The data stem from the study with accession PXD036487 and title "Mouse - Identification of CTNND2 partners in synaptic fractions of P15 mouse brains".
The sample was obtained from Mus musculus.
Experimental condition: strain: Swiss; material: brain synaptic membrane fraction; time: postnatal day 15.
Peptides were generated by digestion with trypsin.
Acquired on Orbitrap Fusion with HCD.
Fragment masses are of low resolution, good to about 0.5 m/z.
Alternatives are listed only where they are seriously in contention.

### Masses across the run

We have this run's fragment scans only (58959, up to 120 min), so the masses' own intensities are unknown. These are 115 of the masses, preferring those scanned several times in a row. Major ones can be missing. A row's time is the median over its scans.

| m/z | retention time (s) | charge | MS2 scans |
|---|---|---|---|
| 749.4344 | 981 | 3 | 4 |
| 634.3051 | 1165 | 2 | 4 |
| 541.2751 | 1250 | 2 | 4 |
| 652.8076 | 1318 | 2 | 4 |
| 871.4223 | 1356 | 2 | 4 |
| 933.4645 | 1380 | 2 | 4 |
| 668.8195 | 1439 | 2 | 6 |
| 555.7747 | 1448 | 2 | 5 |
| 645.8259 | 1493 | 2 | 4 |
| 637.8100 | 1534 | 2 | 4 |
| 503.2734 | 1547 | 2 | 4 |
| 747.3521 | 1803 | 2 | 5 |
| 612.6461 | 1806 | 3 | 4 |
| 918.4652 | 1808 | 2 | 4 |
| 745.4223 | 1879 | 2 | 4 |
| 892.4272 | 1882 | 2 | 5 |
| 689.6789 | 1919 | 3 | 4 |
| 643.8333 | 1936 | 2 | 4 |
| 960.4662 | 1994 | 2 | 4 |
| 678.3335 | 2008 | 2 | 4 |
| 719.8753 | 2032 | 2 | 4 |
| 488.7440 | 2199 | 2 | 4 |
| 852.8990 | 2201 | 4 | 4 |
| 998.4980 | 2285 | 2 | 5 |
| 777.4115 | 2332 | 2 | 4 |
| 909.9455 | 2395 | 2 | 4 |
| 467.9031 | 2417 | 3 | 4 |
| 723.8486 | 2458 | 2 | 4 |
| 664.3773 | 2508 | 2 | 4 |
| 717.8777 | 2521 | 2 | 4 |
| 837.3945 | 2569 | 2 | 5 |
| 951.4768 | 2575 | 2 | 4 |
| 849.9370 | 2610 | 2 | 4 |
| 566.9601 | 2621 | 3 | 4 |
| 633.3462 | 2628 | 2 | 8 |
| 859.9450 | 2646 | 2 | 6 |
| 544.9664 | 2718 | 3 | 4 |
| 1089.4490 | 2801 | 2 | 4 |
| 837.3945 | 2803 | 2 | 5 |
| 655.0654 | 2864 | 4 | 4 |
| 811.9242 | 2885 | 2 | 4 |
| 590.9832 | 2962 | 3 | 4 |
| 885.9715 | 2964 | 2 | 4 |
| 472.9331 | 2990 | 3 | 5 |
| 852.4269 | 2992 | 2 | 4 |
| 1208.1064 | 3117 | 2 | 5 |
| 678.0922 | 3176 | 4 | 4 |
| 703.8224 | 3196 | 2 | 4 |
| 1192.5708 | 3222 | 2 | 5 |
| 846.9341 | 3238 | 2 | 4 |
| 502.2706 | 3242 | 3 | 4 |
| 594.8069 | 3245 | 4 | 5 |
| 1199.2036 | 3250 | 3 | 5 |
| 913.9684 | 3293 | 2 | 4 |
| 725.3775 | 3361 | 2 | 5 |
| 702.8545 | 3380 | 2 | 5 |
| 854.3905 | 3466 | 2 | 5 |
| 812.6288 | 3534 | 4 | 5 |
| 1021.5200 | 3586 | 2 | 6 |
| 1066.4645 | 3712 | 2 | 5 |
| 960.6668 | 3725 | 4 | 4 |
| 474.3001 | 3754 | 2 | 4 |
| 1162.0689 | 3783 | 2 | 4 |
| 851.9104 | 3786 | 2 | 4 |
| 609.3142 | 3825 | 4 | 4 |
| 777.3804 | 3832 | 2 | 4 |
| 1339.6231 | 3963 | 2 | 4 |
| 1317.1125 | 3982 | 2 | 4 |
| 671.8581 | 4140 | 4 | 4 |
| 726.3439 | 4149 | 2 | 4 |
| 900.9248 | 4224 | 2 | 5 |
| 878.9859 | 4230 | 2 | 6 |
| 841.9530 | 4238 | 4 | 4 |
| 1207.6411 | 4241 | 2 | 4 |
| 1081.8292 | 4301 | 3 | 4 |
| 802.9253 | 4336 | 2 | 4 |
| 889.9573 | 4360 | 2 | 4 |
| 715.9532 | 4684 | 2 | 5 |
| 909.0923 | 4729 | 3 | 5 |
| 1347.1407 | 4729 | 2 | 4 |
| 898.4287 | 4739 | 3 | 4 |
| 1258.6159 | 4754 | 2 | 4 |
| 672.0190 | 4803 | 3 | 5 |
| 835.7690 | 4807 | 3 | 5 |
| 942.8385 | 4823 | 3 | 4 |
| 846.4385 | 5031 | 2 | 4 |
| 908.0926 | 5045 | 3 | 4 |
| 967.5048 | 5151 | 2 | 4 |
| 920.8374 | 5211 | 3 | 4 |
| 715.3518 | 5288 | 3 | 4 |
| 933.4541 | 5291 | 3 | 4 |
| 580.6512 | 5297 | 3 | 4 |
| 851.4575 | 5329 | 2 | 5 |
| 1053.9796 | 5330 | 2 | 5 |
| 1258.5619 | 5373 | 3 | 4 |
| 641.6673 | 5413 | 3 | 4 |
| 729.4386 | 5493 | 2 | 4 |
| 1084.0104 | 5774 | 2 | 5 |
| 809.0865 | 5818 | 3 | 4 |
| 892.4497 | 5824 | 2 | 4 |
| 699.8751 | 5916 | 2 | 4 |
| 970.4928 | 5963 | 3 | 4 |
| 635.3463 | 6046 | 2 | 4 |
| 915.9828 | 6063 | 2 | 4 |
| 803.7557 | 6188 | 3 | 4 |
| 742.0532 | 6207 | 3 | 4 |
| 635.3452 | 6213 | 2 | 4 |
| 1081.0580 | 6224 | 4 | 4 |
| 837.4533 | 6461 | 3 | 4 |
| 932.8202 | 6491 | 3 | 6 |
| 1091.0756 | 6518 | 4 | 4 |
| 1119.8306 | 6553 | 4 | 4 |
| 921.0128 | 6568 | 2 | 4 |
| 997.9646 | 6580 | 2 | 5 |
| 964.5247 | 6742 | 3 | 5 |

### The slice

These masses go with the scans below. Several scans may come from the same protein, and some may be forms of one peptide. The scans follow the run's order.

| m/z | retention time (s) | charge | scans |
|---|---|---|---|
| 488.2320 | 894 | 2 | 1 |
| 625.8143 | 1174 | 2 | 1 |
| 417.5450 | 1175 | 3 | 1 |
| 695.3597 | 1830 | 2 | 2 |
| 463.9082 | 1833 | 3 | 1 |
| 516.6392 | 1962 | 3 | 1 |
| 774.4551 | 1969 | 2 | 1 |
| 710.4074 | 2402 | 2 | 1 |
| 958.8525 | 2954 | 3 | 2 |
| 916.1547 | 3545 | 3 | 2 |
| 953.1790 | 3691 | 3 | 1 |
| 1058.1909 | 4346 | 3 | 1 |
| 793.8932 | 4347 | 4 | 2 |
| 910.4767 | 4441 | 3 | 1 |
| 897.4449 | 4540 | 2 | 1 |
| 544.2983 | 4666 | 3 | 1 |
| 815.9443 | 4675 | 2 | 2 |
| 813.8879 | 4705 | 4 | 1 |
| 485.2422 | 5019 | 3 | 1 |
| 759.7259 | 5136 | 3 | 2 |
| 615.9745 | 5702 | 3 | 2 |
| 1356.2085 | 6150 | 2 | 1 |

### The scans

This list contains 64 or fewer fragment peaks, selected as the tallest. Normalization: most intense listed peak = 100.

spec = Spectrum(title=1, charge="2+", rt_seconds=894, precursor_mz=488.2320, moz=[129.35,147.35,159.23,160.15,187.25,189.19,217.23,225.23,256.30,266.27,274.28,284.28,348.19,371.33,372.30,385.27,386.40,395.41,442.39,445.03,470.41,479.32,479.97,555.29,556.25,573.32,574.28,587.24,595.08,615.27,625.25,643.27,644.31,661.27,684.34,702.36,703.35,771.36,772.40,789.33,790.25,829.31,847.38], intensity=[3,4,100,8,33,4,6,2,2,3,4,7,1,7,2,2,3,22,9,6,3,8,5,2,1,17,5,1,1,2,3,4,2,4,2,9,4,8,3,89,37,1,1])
Rank 1: SVSEMASHK - secure, 99%
Explained peaks: 147.35 = y1; 159.23 = a2; 187.25 = b2; 266.27 = y2-H2O; 274.28 = b3; 284.28 = y2; 371.33 = y3; 372.30 = y3 13C; 385.27 = b4-H2O; 395.41 = y7++; 442.39 = y4; 445.03 = y8++; 479.32 = precursor-H2O++; 573.32 = y5; 574.28 = y5 13C; 702.36 = y6; 703.35 = y6 13C; 789.33 = y7; 790.25 = y7 13C

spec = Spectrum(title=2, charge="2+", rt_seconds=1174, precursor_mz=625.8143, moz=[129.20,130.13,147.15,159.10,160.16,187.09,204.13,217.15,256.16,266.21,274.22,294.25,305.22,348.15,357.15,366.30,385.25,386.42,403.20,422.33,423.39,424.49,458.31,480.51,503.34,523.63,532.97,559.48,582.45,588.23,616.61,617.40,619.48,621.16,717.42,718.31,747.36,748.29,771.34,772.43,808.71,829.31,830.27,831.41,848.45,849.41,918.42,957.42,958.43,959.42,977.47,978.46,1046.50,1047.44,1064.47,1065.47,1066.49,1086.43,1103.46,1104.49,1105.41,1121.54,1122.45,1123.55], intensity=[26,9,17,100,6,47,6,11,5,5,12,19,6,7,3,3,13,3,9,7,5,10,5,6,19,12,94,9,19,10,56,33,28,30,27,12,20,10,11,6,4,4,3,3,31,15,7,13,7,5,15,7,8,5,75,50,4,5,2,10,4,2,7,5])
Relative to scan 1, this peptide measures about 275.16 Da heavier. Shared peaks include that scan's b2, b3 and y1. Shifted by that mass: that scan's y2 to 559.48 (y4 here), y4 to 717.42 (y6 here), y5 to 848.45 (y7 here), y6 to 977.47 (y8 here), y7 to 1064.47 (y9 here).
Rank 1: SVSEMASHKFK - secure, 99%
Explained peaks: 129.20 = y1-H2O; 147.15 = y1; 159.10 = a2; 187.09 = b2; 256.16 = b3-H2O; 274.22 = b3; 294.25 = y2; 385.25 = b4-H2O; 386.42 = b4-H2O 13C; 403.20 = b4; 422.33 = y3; 532.97 = y9++; 559.48 = y4; 582.45 = y10++; 616.61 = precursor-H2O++; 717.42 = y6; 718.31 = y6 13C; 829.31 = b8; 848.45 = y7; 849.41 = y7 13C; 957.42 = b9; 958.43 = b9 13C; 977.47 = y8; 978.46 = y8 13C; 1046.50 = y9-H2O; 1064.47 = y9; 1065.47 = y9 13C; 1086.43 = b10-H2O; 1104.49 = b10; 1105.41 = b10 13C

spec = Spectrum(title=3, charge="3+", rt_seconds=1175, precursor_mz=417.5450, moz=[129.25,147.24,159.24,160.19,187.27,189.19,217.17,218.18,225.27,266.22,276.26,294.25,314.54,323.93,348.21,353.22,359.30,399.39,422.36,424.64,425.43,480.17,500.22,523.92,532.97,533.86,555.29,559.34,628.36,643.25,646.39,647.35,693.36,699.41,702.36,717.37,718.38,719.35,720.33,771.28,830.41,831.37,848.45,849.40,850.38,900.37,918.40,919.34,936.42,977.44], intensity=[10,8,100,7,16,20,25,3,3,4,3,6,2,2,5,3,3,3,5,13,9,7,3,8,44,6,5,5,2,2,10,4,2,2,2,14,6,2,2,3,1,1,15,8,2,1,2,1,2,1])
The same neutral mass as scan 2, in a different charge state and at about the same time. The peaks in common include scan 2's y1, y2, y3, y4, y6, y7, y8 and y9++.
Rank 1: SVSEMASHKFK - secure, 99%
Explained peaks: 147.24 = y1; 159.24 = a2; 187.27 = b2; 276.26 = y2-H2O; 294.25 = y2; 359.30 = y6++; 422.36 = y3; 424.64 = y7++; 523.92 = y9-H2O++; 532.97 = y9++; 559.34 = y4; 628.36 = y5-H2O; 646.39 = y5; 647.35 = y5 13C; 717.37 = y6; 718.38 = y6 13C; 848.45 = y7; 849.40 = y7 13C; 977.44 = y8

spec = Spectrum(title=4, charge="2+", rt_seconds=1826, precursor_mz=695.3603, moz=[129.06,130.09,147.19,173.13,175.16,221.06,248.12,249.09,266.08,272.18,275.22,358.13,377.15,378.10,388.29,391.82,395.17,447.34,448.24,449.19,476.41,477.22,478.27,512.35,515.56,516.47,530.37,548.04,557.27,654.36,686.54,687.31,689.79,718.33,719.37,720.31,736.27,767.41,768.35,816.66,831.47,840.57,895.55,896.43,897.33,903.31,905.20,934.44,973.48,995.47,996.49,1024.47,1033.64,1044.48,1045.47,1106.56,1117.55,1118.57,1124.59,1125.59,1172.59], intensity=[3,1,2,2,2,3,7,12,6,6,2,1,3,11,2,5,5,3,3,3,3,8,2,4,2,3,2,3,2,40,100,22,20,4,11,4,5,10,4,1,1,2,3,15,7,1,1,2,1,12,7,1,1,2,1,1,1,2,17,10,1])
Rank 1: QHEVEIPSPTPR - secure, 99%
Explained peaks: 248.12 = b2-H2O; 249.09 = b2-NH3; 266.08 = b2; 272.18 = y2; 377.15 = b3-H2O; 378.10 = b3-NH3; 395.17 = b3; 477.22 = b4-NH3; 478.27 = b4-NH3 13C; 557.27 = y5; 654.36 = y6; 686.54 = precursor-H2O++; 718.33 = b6-H2O; 719.37 = b6-NH3; 720.31 = b6-NH3 13C; 736.27 = b6; 767.41 = y7; 768.35 = y7 13C; 896.43 = y8; 897.33 = y8 13C; 995.47 = y9; 996.49 = y9 13C; 1118.57 = b10; 1124.59 = y10; 1125.59 = y10 13C

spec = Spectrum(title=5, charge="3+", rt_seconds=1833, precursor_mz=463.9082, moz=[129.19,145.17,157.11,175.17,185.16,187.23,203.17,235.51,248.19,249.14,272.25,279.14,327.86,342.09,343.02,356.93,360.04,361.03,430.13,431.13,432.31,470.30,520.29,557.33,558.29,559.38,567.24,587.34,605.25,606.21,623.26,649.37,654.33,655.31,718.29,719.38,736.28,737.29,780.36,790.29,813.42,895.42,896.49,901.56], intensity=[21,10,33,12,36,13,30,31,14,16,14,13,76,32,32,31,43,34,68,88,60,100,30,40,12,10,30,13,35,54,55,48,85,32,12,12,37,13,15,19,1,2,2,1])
Same neutral mass as scan 4, at another charge and at about the same time. Recurring here: scan 4's b6, y2, y5, y6 and y8.
Rank 1: QHEVEIPSPTPR - secure, 99%
Explained peaks: 157.11 = y1-H2O; 175.17 = y1; 187.23 = y3++; 249.14 = b2-NH3; 272.25 = y2; 279.14 = y5++; 327.86 = y6++; 470.30 = y4; 557.33 = y5; 558.29 = y5 13C; 605.25 = b5-H2O; 606.21 = b5-NH3; 623.26 = b5; 654.33 = y6; 655.31 = y6 13C; 718.29 = b6-H2O; 736.28 = b6; 737.29 = b6 13C; 896.49 = y8

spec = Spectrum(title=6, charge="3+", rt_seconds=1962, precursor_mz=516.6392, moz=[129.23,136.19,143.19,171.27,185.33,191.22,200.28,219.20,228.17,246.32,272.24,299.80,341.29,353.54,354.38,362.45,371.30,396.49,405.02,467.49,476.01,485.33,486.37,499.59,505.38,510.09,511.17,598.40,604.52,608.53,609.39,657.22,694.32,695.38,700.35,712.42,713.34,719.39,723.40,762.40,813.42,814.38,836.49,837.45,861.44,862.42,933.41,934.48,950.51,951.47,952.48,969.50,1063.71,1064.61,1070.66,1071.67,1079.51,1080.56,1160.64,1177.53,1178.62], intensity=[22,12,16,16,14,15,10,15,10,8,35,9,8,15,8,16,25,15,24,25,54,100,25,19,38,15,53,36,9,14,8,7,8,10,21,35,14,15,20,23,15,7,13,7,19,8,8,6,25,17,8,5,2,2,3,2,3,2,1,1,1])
Rank 1: KLVHTGSLNINVPR - secure, 99%
Explained peaks: 171.27 = b3++; 272.24 = y2; 299.80 = y5++; 341.29 = b3; 362.45 = b7++; 371.30 = y3; 476.01 = b9++; 485.33 = y4; 486.37 = y4 13C; 598.40 = y5; 604.52 = y11++; 695.38 = y6-NH3; 712.42 = y6; 713.34 = y6 13C; 723.40 = b7; 836.49 = b8; 837.45 = b8 13C; 950.51 = b9; 951.47 = b9 13C; 969.50 = y9; 1063.71 = b10; 1064.61 = b10 13C; 1070.66 = y10; 1071.67 = y10 13C

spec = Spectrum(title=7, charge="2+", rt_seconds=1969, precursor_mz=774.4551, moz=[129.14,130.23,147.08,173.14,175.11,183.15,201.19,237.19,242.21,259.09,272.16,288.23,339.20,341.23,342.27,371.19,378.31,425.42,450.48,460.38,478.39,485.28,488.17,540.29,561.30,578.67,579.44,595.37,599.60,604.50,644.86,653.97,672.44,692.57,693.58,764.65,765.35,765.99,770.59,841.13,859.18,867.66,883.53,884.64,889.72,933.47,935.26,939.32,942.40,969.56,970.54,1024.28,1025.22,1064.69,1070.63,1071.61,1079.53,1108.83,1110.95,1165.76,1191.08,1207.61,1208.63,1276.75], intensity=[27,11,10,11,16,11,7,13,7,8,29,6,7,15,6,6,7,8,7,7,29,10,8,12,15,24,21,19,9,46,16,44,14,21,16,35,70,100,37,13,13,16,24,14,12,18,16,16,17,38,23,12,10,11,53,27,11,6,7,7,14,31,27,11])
The same neutral mass as scan 6, in a different charge state and at about the same time. The peaks in common include scan 6's b3, y2, y3, y4, y9, y10 and y11++.
Rank 1: KLVHTGSLNINVPR - secure, 99%
Explained peaks: 175.11 = y1; 242.21 = b2; 272.16 = y2; 341.23 = b3; 371.19 = y3; 450.48 = a4; 460.38 = b4-H2O; 478.39 = b4; 485.28 = y4; 561.30 = b5-H2O; 604.50 = y11++; 653.97 = y12++; 765.35 = precursor-H2O++; 933.47 = b9-NH3; 969.56 = y9; 970.54 = y9 13C; 1070.63 = y10; 1071.61 = y10 13C; 1207.61 = y11; 1208.63 = y11 13C; 1276.75 = b12

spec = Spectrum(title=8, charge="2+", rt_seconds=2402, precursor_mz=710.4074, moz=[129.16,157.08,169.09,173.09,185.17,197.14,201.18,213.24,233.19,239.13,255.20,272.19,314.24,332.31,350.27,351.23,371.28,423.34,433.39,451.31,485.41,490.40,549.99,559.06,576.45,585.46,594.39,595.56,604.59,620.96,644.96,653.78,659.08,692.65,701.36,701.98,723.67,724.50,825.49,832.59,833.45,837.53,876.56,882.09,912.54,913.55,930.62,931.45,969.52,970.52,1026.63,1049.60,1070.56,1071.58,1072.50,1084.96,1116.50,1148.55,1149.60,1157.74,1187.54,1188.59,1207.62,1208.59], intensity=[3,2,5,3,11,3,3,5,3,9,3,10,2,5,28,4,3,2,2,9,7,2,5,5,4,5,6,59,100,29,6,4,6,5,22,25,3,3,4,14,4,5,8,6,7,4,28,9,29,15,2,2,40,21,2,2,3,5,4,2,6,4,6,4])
Compared with scan 7, this peptide measures about 128.10 Da lighter. The peaks in common include that scan's y2, y3, y9, y10, y11 and y11++. Moved by the same mass: that scan's b3 to 213.24 (b2 here), b4 to 350.27 (b3 here), b12 to 1148.55 (b11 here).
Rank 1: LVHTGSLNINVPR - secure, 99%
Explained peaks: 157.08 = y1-H2O; 185.17 = a2; 213.24 = b2; 255.20 = y2-NH3; 272.19 = y2; 332.31 = b3-H2O; 350.27 = b3; 351.23 = b3 13C; 371.28 = y3; 423.34 = a4; 451.31 = b4; 595.56 = y11-H2O++ or b6; 604.59 = y11++; 701.36 = precursor-H2O++; 825.49 = y7; 912.54 = y8; 913.55 = y8 13C; 969.52 = y9; 970.52 = y9 13C; 1049.60 = b10; 1070.56 = y10; 1071.58 = y10 13C; 1148.55 = b11; 1149.60 = b11 13C; 1207.62 = y11; 1208.59 = y11 13C

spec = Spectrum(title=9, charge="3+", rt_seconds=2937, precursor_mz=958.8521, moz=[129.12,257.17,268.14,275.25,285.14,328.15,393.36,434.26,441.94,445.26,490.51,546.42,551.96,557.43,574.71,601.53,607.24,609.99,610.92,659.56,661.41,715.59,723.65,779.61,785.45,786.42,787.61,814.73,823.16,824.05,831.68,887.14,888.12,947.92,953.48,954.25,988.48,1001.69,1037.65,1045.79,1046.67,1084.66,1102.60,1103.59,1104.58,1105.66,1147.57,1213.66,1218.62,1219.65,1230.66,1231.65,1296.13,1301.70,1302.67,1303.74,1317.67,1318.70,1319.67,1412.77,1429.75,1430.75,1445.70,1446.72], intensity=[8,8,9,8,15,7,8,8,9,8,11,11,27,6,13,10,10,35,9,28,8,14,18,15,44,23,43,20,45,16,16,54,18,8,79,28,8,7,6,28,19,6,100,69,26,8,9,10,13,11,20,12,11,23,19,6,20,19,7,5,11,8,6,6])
Rank 1: QRPFQQPPPAAVQQAQPMSQITGLKK - secure, 99%
Explained peaks: 129.12 = y1-H2O; 257.17 = a2 or y2-H2O; 268.14 = b2-NH3; 275.25 = y2; 285.14 = b2; 393.36 = b6++; 441.94 = b7++; 445.26 = y4; 490.51 = b8++; 546.42 = y5; 551.96 = y10++; 609.99 = b11++; 659.56 = b12++ or y6; 715.59 = y13++; 723.65 = b13++; 779.61 = y14++; 785.45 = b6; 786.42 = b6 13C; 787.61 = b14++ or y7; 823.16 = b15++; 887.14 = b16++; 1045.79 = y20++; 1084.66 = y10-H2O; 1102.60 = y10; 1103.59 = y10 13C; 1147.57 = b10; 1213.66 = y11-NH3; 1218.62 = b11; 1219.65 = b11 13C; 1230.66 = y11; 1231.65 = y11 13C; 1296.13 = y24++; 1301.70 = y12; 1302.67 = y12 13C; 1317.67 = b12; 1318.70 = b12 13C; 1412.77 = y13-NH3; 1429.75 = y13; 1430.75 = y13 13C; 1445.70 = b13; 1446.72 = b13 13C

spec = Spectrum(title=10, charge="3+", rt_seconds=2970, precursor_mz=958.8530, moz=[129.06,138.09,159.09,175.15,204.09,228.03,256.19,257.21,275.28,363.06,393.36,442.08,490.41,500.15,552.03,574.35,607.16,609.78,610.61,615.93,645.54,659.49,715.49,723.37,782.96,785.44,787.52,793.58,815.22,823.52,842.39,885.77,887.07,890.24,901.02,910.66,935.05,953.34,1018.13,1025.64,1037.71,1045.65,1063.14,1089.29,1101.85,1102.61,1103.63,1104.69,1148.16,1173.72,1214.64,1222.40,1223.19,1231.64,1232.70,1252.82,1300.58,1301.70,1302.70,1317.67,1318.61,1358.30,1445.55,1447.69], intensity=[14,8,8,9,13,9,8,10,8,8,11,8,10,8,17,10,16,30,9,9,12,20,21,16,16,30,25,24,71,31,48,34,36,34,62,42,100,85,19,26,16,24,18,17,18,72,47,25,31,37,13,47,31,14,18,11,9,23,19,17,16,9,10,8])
Same precursor as scan 9. Recurring here: that scan's b13++, b16++, y2, y10, y10++, y12, y13++ and y20++.
Rank 1: QRPFQQPPPAAVQQAQPMSQITGLKK - secure, 99%
Explained peaks: 129.06 = y1-H2O; 138.09 = y2++; 257.21 = a2 or y2-H2O; 275.28 = y2; 393.36 = b6++; 442.08 = b7++; 490.41 = b8++; 552.03 = y10++; 574.35 = b10++; 609.78 = b11++; 615.93 = y11++; 659.49 = y6; 715.49 = y13++; 723.37 = b13++; 782.96 = y22+++; 785.44 = b6; 787.52 = y7 or b14++; 887.07 = b16++; 1045.65 = y20++; 1102.61 = y10; 1103.63 = y10 13C; 1173.72 = y22++; 1300.58 = b24++ or b12-NH3; 1301.70 = y12; 1302.70 = y12 13C; 1317.67 = b12; 1318.61 = b12 13C

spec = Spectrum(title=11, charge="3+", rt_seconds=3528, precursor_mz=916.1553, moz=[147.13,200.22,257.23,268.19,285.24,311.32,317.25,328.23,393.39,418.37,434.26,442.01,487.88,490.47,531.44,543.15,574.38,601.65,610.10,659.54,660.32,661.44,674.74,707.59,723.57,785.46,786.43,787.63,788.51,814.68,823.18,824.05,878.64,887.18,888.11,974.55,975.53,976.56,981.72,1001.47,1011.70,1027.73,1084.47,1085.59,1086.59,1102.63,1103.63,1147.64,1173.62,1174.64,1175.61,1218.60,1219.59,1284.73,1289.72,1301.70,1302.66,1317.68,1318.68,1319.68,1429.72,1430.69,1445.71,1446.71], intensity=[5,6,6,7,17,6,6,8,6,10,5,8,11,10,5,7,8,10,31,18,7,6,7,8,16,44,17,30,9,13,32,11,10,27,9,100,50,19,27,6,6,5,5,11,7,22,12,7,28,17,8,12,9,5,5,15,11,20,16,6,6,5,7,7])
Compared with scan 9, this peptide measures about 128.09 Da lighter. Recurring here: scan 9's b10, b11, b11++, b12, b13, b13++, b15++ and b16++. Moved by the same mass, divided by the ion's charge: scan 9's y2 to 147.13 (y1 here), y4 to 317.25 (y3 here), y5 to 418.37 (y4 here), y10 to 974.55 (y9 here), y10++ to 487.88 (y9++ here).
Rank 1: QRPFQQPPPAAVQQAQPMSQITGLK - secure, 99%
Explained peaks: 147.13 = y1; 257.23 = a2; 268.19 = b2-NH3; 285.24 = b2; 317.25 = y3; 393.39 = b6++; 418.37 = y4; 442.01 = b7++; 487.88 = y9++; 490.47 = b8++; 531.44 = y5; 574.38 = b10++; 610.10 = b11++; 659.54 = b12++ or y6; 723.57 = b13++; 785.46 = b6; 786.43 = b6 13C; 787.63 = b14++; 823.18 = b15++; 887.18 = b16++; 974.55 = y9; 975.53 = y9 13C; 981.72 = y19++; 1085.59 = y10-NH3; 1086.59 = y10-NH3 13C; 1102.63 = y10; 1103.63 = y10 13C; 1147.64 = b10; 1173.62 = y11; 1174.64 = y11 13C; 1218.60 = b11; 1219.59 = b11 13C; 1284.73 = y12-NH3; 1301.70 = y12; 1302.66 = y12 13C; 1317.68 = b12; 1318.68 = b12 13C; 1429.72 = y13; 1430.69 = y13 13C; 1445.71 = b13; 1446.71 = b13 13C

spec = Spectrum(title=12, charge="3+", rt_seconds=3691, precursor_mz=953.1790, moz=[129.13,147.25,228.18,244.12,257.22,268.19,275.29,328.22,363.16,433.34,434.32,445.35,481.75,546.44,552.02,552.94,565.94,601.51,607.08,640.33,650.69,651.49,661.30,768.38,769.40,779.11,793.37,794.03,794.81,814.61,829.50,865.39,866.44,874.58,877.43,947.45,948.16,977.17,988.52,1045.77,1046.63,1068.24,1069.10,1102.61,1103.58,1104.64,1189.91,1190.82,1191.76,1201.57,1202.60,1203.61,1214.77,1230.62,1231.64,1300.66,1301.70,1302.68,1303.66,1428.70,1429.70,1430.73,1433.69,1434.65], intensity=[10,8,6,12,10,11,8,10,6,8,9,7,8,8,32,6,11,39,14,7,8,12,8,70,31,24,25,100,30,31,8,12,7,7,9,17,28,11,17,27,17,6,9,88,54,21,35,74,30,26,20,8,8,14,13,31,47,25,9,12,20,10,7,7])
Against scan 9, this peptide measures about 17.02 Da lighter. The peaks in common include that scan's y4, y5, y10, y10++, y11, y12, y13 and y20++. Moved by the same mass, divided by the ion's charge: that scan's b2 to 268.19, b6 to 768.38, b7++ to 433.34, b8++ to 481.75, b11 to 1201.57.
Rank 1: (pyro)-QRPFQQPPPAAVQQAQPMSQITGLKK - secure, 99%
Explained peaks: 147.25 = y1; 257.22 = y2-H2O; 268.19 = b2; 275.29 = y2; 433.34 = b7++; 445.35 = y4; 481.75 = b8++; 546.44 = y5; 552.02 = y10++; 565.94 = b10++; 601.51 = b11++; 640.33 = b5; 650.69 = b12++; 651.49 = y12++; 768.38 = b6; 769.40 = b6 13C; 779.11 = b14++; 814.61 = b15++; 865.39 = b7; 866.44 = b7 13C; 874.58 = y8; 947.45 = precursor-H2O+++; 1045.77 = y20++; 1102.61 = y10; 1103.58 = y10 13C; 1201.57 = b11; 1202.60 = b11 13C; 1230.62 = y11; 1300.66 = b12; 1301.70 = y12; 1302.68 = y12 13C; 1428.70 = b13; 1429.70 = y13; 1430.73 = y13 13C

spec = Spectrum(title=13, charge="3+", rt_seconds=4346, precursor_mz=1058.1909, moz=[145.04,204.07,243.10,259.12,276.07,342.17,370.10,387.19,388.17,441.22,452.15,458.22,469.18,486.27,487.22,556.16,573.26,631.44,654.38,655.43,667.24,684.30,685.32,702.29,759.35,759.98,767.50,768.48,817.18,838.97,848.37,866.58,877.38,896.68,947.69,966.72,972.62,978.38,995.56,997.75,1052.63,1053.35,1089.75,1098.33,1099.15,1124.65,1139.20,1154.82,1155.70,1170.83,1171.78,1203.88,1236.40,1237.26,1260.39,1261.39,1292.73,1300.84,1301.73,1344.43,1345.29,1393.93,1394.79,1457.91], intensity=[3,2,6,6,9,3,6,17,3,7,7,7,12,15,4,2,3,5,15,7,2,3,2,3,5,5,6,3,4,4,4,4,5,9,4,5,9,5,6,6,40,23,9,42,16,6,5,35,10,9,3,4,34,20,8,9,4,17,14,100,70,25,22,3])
Compared with scan 4, the neutral mass is about 1782.84 Da heavier. The peaks in common include scan 4's y6, y7, y9 and y10.
Rank 1: SGNQVSEYISNTFLDKQHEVEIPSPTPR - secure, 99%
Explained peaks: 145.04 = b2; 259.12 = b3; 370.10 = b4-NH3; 387.19 = b4; 388.17 = b4 13C; 458.22 = a5; 469.18 = b5-NH3; 486.27 = b5; 487.22 = b5 13C; 573.26 = b6; 631.44 = y11++; 654.38 = y6; 655.43 = y6 13C; 684.30 = b7-H2O; 702.29 = b7; 767.50 = y7; 768.48 = y7 13C; 817.18 = y14++; 848.37 = b8-NH3; 896.68 = y23+++ or y8; 972.62 = y25+++; 978.38 = b9; 995.56 = y9; 997.75 = y17++; 1052.63 = precursor-H2O+++; 1089.75 = b19++; 1098.33 = y19++; 1124.65 = y10; 1139.20 = b20++; 1154.82 = y20++; 1203.88 = b21++; 1236.40 = y21++; 1260.39 = b22++; 1300.84 = y22++; 1344.43 = y23++; 1393.93 = y24++; 1457.91 = y25++

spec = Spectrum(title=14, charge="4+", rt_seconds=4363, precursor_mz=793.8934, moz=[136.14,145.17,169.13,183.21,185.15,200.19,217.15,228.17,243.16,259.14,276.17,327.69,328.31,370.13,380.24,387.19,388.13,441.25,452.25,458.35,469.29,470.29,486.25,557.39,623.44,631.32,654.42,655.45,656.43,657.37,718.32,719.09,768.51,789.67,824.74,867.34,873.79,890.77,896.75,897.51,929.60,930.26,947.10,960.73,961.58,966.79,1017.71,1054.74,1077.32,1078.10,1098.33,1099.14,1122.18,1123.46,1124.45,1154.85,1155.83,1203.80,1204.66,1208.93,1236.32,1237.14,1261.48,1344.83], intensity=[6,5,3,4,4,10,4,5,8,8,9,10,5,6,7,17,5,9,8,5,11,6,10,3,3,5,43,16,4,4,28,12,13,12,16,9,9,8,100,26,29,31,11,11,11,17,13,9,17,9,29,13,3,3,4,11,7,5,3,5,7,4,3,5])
Same neutral mass as scan 13, in a different charge state and at about the same time. Recurring here: that scan's b5, b21++, y6, y10, y11++, y19++, y20++ and y21++.
Rank 1: SGNQVSEYISNTFLDKQHEVEIPSPTPR - secure, 99%
Explained peaks: 136.14 = imm. Y; 145.17 = b2; 259.14 = b3; 327.69 = y6++; 370.13 = b4-NH3; 387.19 = b4; 388.13 = b4 13C; 452.25 = y4-H2O; 458.35 = a5; 469.29 = b5-NH3; 486.25 = b5; 557.39 = y5; 631.32 = y11++; 654.42 = y6; 655.45 = y6 13C; 789.67 = precursor-H2O++++; 824.74 = y21+++; 873.79 = y15++; 896.75 = y8 or y23+++; 929.60 = y24+++; 947.10 = y16++; 961.58 = b9-NH3; 1054.74 = y18++; 1098.33 = y19++; 1124.45 = y10; 1154.85 = y20++; 1203.80 = b21++; 1236.32 = y21++

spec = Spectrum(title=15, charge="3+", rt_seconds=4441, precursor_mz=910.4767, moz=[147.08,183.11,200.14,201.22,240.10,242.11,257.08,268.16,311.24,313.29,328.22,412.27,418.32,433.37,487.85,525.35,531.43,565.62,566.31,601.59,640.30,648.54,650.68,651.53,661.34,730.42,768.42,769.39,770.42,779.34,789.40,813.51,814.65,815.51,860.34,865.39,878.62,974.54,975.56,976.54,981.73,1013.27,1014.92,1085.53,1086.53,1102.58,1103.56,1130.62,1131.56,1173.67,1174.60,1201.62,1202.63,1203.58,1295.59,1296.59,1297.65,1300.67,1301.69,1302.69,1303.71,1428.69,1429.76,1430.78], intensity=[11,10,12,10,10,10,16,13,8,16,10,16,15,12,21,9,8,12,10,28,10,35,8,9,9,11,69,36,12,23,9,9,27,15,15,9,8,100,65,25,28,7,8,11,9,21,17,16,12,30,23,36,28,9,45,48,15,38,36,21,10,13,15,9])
Compared with scan 11, the neutral mass is about 17.04 Da lighter. Recurring here: scan 11's y4, y5, y9, y9++, y10, y11, y13 and y19++. Moved by the same mass, divided by the ion's charge: scan 11's b2 to 268.16, b6 to 768.42, b7++ to 433.37, b10 to 1130.62, b11 to 1201.62.
Rank 1: (pyro)-QRPFQQPPPAAVQQAQPMSQITGLK - secure, 99%
Explained peaks: 147.08 = y1; 183.11 = b3++; 240.10 = a2; 242.11 = y2-H2O; 268.16 = b2; 418.32 = y4; 433.37 = b7++; 487.85 = y9++; 531.43 = y5; 601.59 = b11++; 640.30 = b5; 651.53 = y12++; 768.42 = b6; 769.39 = b6 13C; 779.34 = b14++; 814.65 = b15++; 865.39 = b7; 878.62 = b16++; 974.54 = y9; 975.56 = y9 13C; 981.73 = y19++; 1085.53 = y10-NH3; 1086.53 = y10-NH3 13C; 1102.58 = y10; 1103.56 = y10 13C; 1130.62 = b10; 1131.56 = b10 13C; 1173.67 = y11; 1174.60 = y11 13C; 1201.62 = b11; 1202.63 = b11 13C; 1300.67 = b12; 1428.69 = b13; 1429.76 = y13; 1430.78 = y13 13C

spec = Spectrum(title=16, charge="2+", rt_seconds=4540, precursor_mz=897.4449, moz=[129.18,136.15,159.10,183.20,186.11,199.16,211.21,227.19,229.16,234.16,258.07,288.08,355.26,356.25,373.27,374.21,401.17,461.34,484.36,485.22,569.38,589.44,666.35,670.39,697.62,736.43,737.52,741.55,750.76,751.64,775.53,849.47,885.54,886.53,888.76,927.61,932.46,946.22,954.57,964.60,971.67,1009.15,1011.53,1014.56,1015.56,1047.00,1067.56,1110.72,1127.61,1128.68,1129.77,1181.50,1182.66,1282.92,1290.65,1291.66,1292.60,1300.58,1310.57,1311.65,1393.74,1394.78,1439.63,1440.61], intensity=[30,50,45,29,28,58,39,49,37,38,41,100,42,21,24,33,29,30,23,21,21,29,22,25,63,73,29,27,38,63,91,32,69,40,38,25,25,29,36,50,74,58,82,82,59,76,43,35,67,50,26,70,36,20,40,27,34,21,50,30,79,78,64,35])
Rank 1: LLQEENCDIFQNLSK - secure, 99%
Explained peaks: 129.18 = y1-H2O; 199.16 = a2; 227.19 = b2; 234.16 = y2; 355.26 = b3; 461.34 = y4; 484.36 = b4; 589.44 = y5; 736.43 = y6; 737.52 = y6 13C; 849.47 = y7; 888.76 = precursor-H2O++; 964.60 = y8; 1067.56 = y9; 1181.50 = y10; 1182.66 = y10 13C; 1310.57 = y11; 1311.65 = y11 13C; 1439.63 = y12; 1440.61 = y12 13C

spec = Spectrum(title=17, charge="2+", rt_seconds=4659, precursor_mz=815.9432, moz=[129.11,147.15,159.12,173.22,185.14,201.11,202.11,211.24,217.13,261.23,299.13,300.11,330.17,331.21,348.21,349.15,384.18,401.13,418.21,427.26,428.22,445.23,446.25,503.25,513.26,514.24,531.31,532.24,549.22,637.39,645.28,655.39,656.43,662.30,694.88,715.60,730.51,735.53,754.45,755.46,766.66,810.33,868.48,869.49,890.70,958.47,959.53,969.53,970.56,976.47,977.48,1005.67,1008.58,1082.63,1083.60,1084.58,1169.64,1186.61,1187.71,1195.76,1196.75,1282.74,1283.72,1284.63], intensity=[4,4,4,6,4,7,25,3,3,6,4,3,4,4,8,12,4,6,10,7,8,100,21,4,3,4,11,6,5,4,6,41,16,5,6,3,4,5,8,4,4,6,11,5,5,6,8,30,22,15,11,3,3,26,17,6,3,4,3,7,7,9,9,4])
Rank 1: SNFSLLTNVPIPSNK - secure, 99%
Explained peaks: 129.11 = y1-H2O; 147.15 = y1; 185.14 = b2-NH3; 202.11 = b2; 261.23 = y2; 330.17 = y3-H2O; 348.21 = y3; 349.15 = b3; 418.21 = b4-H2O; 427.26 = y4-H2O; 428.22 = y4-NH3; 445.23 = y4; 446.25 = y4 13C; 531.31 = b5-H2O; 549.22 = b5; 637.39 = y6-H2O; 645.28 = b6-NH3; 655.39 = y6; 656.43 = y6 13C; 662.30 = b6; 715.60 = y13++; 754.45 = y7; 755.46 = y7 13C; 868.48 = y8; 869.49 = y8 13C; 958.47 = b9-H2O; 959.53 = b9-NH3; 969.53 = y9; 970.56 = y9 13C; 976.47 = b9; 977.48 = b9 13C; 1082.63 = y10; 1083.60 = y10 13C; 1169.64 = b11-NH3; 1186.61 = b11; 1187.71 = b11 13C; 1195.76 = y11; 1196.75 = y11 13C; 1282.74 = y12; 1283.72 = b12; 1284.63 = b12 13C

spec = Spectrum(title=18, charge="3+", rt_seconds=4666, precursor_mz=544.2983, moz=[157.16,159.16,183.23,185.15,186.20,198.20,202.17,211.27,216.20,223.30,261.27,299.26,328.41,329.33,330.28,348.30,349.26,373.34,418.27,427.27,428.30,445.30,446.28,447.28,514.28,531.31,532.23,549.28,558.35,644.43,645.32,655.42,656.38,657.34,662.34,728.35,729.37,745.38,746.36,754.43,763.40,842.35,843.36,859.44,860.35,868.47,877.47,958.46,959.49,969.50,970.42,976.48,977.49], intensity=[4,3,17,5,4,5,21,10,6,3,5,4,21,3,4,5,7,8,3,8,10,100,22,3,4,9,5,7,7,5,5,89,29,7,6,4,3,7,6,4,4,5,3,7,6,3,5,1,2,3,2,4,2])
Same neutral mass as scan 17, at another charge and at about the same time. The peaks in common include that scan's b9, y2, y3, y4, y6, y7, y8 and y9.
Rank 1: SNFSLLTNVPIPSNK - secure, 99%
Explained peaks: 185.15 = b2-NH3; 202.17 = b2; 261.27 = y2; 328.41 = y6++; 330.28 = y3-H2O; 348.30 = y3; 349.26 = b3; 418.27 = b4-H2O; 427.27 = y4-H2O; 428.30 = y4-NH3; 445.30 = y4; 446.28 = y4 13C; 531.31 = b5-H2O; 549.28 = b5; 558.35 = y5; 644.43 = b6-H2O; 645.32 = b6-NH3; 655.42 = y6; 656.38 = y6 13C; 662.34 = b6; 745.38 = b7-H2O; 754.43 = y7; 763.40 = b7; 859.44 = b8-H2O; 868.47 = y8; 877.47 = b8; 959.49 = b9-NH3; 969.50 = y9; 970.42 = y9 13C; 976.48 = b9; 977.49 = b9 13C

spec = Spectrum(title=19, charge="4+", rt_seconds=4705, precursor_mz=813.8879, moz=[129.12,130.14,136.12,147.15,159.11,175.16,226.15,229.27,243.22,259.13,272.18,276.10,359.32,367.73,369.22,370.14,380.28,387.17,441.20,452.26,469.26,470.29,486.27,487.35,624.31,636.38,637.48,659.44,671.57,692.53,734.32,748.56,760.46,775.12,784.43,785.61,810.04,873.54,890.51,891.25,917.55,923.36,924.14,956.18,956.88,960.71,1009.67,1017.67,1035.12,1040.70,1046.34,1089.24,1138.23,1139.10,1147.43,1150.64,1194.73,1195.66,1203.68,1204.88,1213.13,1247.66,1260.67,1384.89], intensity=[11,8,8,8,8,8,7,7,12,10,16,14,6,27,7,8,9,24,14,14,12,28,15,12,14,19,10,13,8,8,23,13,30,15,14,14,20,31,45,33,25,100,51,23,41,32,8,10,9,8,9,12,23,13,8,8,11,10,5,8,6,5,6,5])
Compared with scan 13, this peptide measures about 79.97 Da heavier. Recurring here: that scan's b3, b4, b5 and b21++. Moved by the same mass, divided by the ion's charge: that scan's y6 to 734.32, y11++ to 671.57, y19++ to 1138.23.
Rank 1: SGNQVSEYISNTFLDKQHEVEIPS(ph)PTPR - probable, 85% or SGNQVSEYISNTFLDKQHEVEIPSPT(ph)PR - outside chance, 10%
Explained peaks (top candidate): 136.12 = imm. Y; 175.16 = y1; 259.13 = b3; 272.18 = y2; 367.73 = y6++; 369.22 = b4-H2O; 370.14 = b4-NH3; 387.17 = b4; 452.26 = y4-H2O; 469.26 = b5-NH3; 470.29 = y4; 486.27 = b5; 636.38 = y6-H3PO4; 637.48 = y6-H3PO4 13C; 671.57 = y11++; 734.32 = y6; 890.51 = y23-H3PO4+++; 923.36 = y23+++; 956.88 = b17++; 960.71 = b25+++; 1138.23 = y19++; 1194.73 = y20++ or b21-H2O++; 1203.68 = b21++; 1384.89 = y24-H3PO4++

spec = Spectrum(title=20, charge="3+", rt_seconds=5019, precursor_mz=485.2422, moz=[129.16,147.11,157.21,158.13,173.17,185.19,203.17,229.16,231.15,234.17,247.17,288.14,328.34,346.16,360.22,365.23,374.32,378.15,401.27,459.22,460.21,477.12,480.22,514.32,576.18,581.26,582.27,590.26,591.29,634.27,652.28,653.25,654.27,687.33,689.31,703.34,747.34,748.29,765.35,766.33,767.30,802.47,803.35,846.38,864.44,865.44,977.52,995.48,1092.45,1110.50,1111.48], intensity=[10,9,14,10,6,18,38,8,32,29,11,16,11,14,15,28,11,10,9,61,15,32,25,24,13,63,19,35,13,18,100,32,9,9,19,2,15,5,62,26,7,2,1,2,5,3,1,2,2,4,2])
Rank 1: MVIDMVLATDMSK - secure, 99%
Explained peaks: 129.16 = y1-H2O; 147.11 = y1; 203.17 = a2; 231.15 = b2; 234.17 = y2; 365.23 = y3; 374.32 = y7-H2O++; 459.22 = b4; 460.21 = b4 13C; 480.22 = y4; 581.26 = y5; 582.27 = y5 13C; 590.26 = b5; 591.29 = b5 13C; 634.27 = y6-H2O; 652.28 = y6; 653.25 = y6 13C; 689.31 = b6; 747.34 = y7-H2O; 748.29 = y7-H2O 13C; 765.35 = y7; 766.33 = y7 13C; 802.47 = b7; 803.35 = b7 13C; 846.38 = y8-H2O; 864.44 = y8; 865.44 = y8 13C; 977.52 = y9-H2O; 995.48 = y9; 1092.45 = y10-H2O; 1110.50 = y10; 1111.48 = y10 13C

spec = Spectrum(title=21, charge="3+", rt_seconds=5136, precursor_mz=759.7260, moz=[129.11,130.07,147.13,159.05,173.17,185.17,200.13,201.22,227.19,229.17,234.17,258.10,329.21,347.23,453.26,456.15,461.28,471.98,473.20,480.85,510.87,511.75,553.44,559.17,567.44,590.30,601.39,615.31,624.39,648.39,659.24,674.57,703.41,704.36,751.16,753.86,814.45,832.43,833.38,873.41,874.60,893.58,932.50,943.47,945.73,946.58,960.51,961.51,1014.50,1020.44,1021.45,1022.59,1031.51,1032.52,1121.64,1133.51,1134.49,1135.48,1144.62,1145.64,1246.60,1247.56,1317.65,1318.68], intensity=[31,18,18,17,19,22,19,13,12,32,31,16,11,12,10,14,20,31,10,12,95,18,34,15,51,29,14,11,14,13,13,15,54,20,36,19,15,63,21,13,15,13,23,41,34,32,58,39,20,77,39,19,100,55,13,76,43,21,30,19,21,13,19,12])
Rank 1: FGVKTDQEDLLAQELENLSK - secure, 99%
Explained peaks: 129.11 = y1-H2O; 147.13 = y1; 234.17 = y2; 329.21 = y3-H2O; 347.23 = y3; 453.26 = b8++; 461.28 = y4; 480.85 = y8++; 510.87 = b9++; 567.44 = b10++; 590.30 = y5; 615.31 = b11-NH3++ or b11-H2O++; 648.39 = b6; 659.24 = b12++; 703.41 = y6; 704.36 = y6 13C; 751.16 = y13++; 753.86 = precursor-H2O+++; 814.45 = y7-H2O; 832.43 = y7; 833.38 = y7 13C; 873.41 = y15++; 943.47 = y8-NH3; 960.51 = y8; 961.51 = y8 13C; 1014.50 = y9-NH3; 1020.44 = b9; 1021.45 = b9 13C; 1031.51 = y9; 1032.52 = y9 13C; 1133.51 = b10; 1134.49 = b10 13C; 1144.62 = y10; 1145.64 = y10 13C; 1246.60 = b11; 1247.56 = b11 13C; 1317.65 = b12; 1318.68 = b12 13C

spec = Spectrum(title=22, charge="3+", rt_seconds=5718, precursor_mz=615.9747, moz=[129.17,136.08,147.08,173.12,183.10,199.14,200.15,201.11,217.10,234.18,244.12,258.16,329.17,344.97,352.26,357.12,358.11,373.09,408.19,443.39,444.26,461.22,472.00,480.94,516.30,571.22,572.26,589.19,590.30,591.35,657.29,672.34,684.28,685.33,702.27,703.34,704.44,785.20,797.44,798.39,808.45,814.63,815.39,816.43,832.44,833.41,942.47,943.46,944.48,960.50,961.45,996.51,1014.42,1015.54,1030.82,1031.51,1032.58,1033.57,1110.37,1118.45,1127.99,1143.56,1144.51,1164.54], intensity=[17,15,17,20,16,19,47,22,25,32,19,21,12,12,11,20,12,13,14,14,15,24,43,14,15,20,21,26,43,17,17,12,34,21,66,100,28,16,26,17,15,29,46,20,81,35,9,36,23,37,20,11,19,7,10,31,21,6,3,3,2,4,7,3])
Against scan 21, the neutral mass is about 431.25 Da lighter. Recurring here: scan 21's y4, y5, y6, y7, y8, y8++, y9 and y10. Moved by the same mass: that scan's b6 to 217.10 (b2 here), b9 to 589.19 (b5 here), b10 to 702.27 (b6 here).
Rank 1: TDQEDLLAQELENLSK - secure, 99%
Explained peaks: 129.17 = y1-H2O; 147.08 = y1; 199.14 = b2-H2O; 217.10 = b2; 234.18 = y2; 329.17 = y3-H2O; 461.22 = y4; 480.94 = y8++; 516.30 = y9++; 571.22 = b5-H2O; 589.19 = b5; 590.30 = y5; 591.35 = y5 13C; 684.28 = b6-H2O or b12-H2O++; 702.27 = b6; 703.34 = y6; 704.44 = y6 13C; 797.44 = b7-H2O; 798.39 = b7-H2O 13C; 815.39 = b7 or y14++; 832.44 = y7; 833.41 = y7 13C; 942.47 = y8-H2O; 960.50 = y8; 961.45 = y8 13C; 1014.42 = b9; 1015.54 = b9 13C; 1031.51 = y9; 1032.58 = y9 13C; 1143.56 = b10; 1144.51 = y10

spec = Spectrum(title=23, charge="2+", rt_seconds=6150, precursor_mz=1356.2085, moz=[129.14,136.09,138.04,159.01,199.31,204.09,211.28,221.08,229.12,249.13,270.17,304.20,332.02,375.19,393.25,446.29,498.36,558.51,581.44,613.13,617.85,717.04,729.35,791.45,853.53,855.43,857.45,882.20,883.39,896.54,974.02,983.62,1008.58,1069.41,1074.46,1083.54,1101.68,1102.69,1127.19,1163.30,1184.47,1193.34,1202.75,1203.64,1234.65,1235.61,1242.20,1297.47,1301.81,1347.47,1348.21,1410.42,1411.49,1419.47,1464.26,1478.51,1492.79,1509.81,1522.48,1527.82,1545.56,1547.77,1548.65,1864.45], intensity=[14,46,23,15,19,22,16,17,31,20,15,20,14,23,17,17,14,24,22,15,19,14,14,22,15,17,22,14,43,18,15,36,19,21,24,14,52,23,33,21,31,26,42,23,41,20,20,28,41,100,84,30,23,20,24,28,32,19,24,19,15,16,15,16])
Rank 1: NSSVASEAHGEDLIVTPFAQVLASLR - secure, 99%
Explained peaks: 270.17 = y2-H2O; 375.19 = y3; 446.29 = y4; 729.35 = b8-NH3; 855.43 = a9; 857.45 = y8; 883.39 = b9; 983.62 = y18++; 1069.41 = b11; 1083.54 = y20++ or y10-H2O; 1101.68 = y10; 1102.69 = y10 13C; 1127.19 = y21++; 1184.47 = b12; 1202.75 = y11; 1203.64 = y11 13C; 1297.47 = b13; 1301.81 = y12; 1347.47 = precursor-H2O++; 1410.42 = b14; 1411.49 = b14 13C; 1492.79 = b15-NH3; 1509.81 = b15; 1527.82 = y14

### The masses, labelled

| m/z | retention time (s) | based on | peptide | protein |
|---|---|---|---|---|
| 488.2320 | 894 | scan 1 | SVSEMASHK | Pde4a |
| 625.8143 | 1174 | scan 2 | SVSEMASHKFK | Pde4a |
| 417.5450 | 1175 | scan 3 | SVSEMASHKFK | Pde4a |
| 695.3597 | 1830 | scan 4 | QHEVEIPSPTPR | Pde4a |
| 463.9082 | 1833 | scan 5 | QHEVEIPSPTPR | Pde4a |
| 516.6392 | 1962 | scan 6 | KLVHTGSLNINVPR | Pde4a |
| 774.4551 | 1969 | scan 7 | KLVHTGSLNINVPR | Pde4a |
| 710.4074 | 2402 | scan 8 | LVHTGSLNINVPR | Pde4a |
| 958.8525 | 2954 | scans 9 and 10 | QRPFQQPPPAAVQQAQPMSQITGLKK | Pde4a |
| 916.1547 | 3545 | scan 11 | QRPFQQPPPAAVQQAQPMSQITGLK | Pde4a |
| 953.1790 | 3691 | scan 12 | (pyro)-QRPFQQPPPAAVQQAQPMSQITGLKK | Pde4a |
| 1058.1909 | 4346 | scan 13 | SGNQVSEYISNTFLDKQHEVEIPSPTPR | Pde4a |
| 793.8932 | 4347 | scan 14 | SGNQVSEYISNTFLDKQHEVEIPSPTPR | Pde4a |
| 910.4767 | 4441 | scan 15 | (pyro)-QRPFQQPPPAAVQQAQPMSQITGLK | Pde4a |
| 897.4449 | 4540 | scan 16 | LLQEENCDIFQNLSK | Pde4a |
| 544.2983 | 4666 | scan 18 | SNFSLLTNVPIPSNK | Pde4a |
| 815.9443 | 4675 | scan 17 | SNFSLLTNVPIPSNK | Pde4a |
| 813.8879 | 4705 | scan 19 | SGNQVSEYISNTFLDKQHEVEIPS(ph)PTPR (site uncertain) | Pde4a |
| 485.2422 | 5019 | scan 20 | MVIDMVLATDMSK | Pde4a (or a close relative) |
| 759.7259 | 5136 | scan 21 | FGVKTDQEDLLAQELENLSK | Pde4a |
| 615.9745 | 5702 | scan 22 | TDQEDLLAQELENLSK | Pde4a |
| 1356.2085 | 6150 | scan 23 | NSSVASEAHGEDLIVTPFAQVLASLR | Pde4a |

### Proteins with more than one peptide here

- Scans 1, 2, 3, 4, 5, 6, 7, 8, 9, 10, 11, 12, 13, 14, 15, 16, 17, 18, 19, 20, 21, 22 and 23: 14 peptides of 3',5'-cyclic-AMP phosphodiesterase 4A (Pde4a, O89084). These scans cover residues 159-184, 188-202, 248-258, 274-360, 499-513 and 522-534 of its 844 residues. 1 of the peptides could also come from a close relative.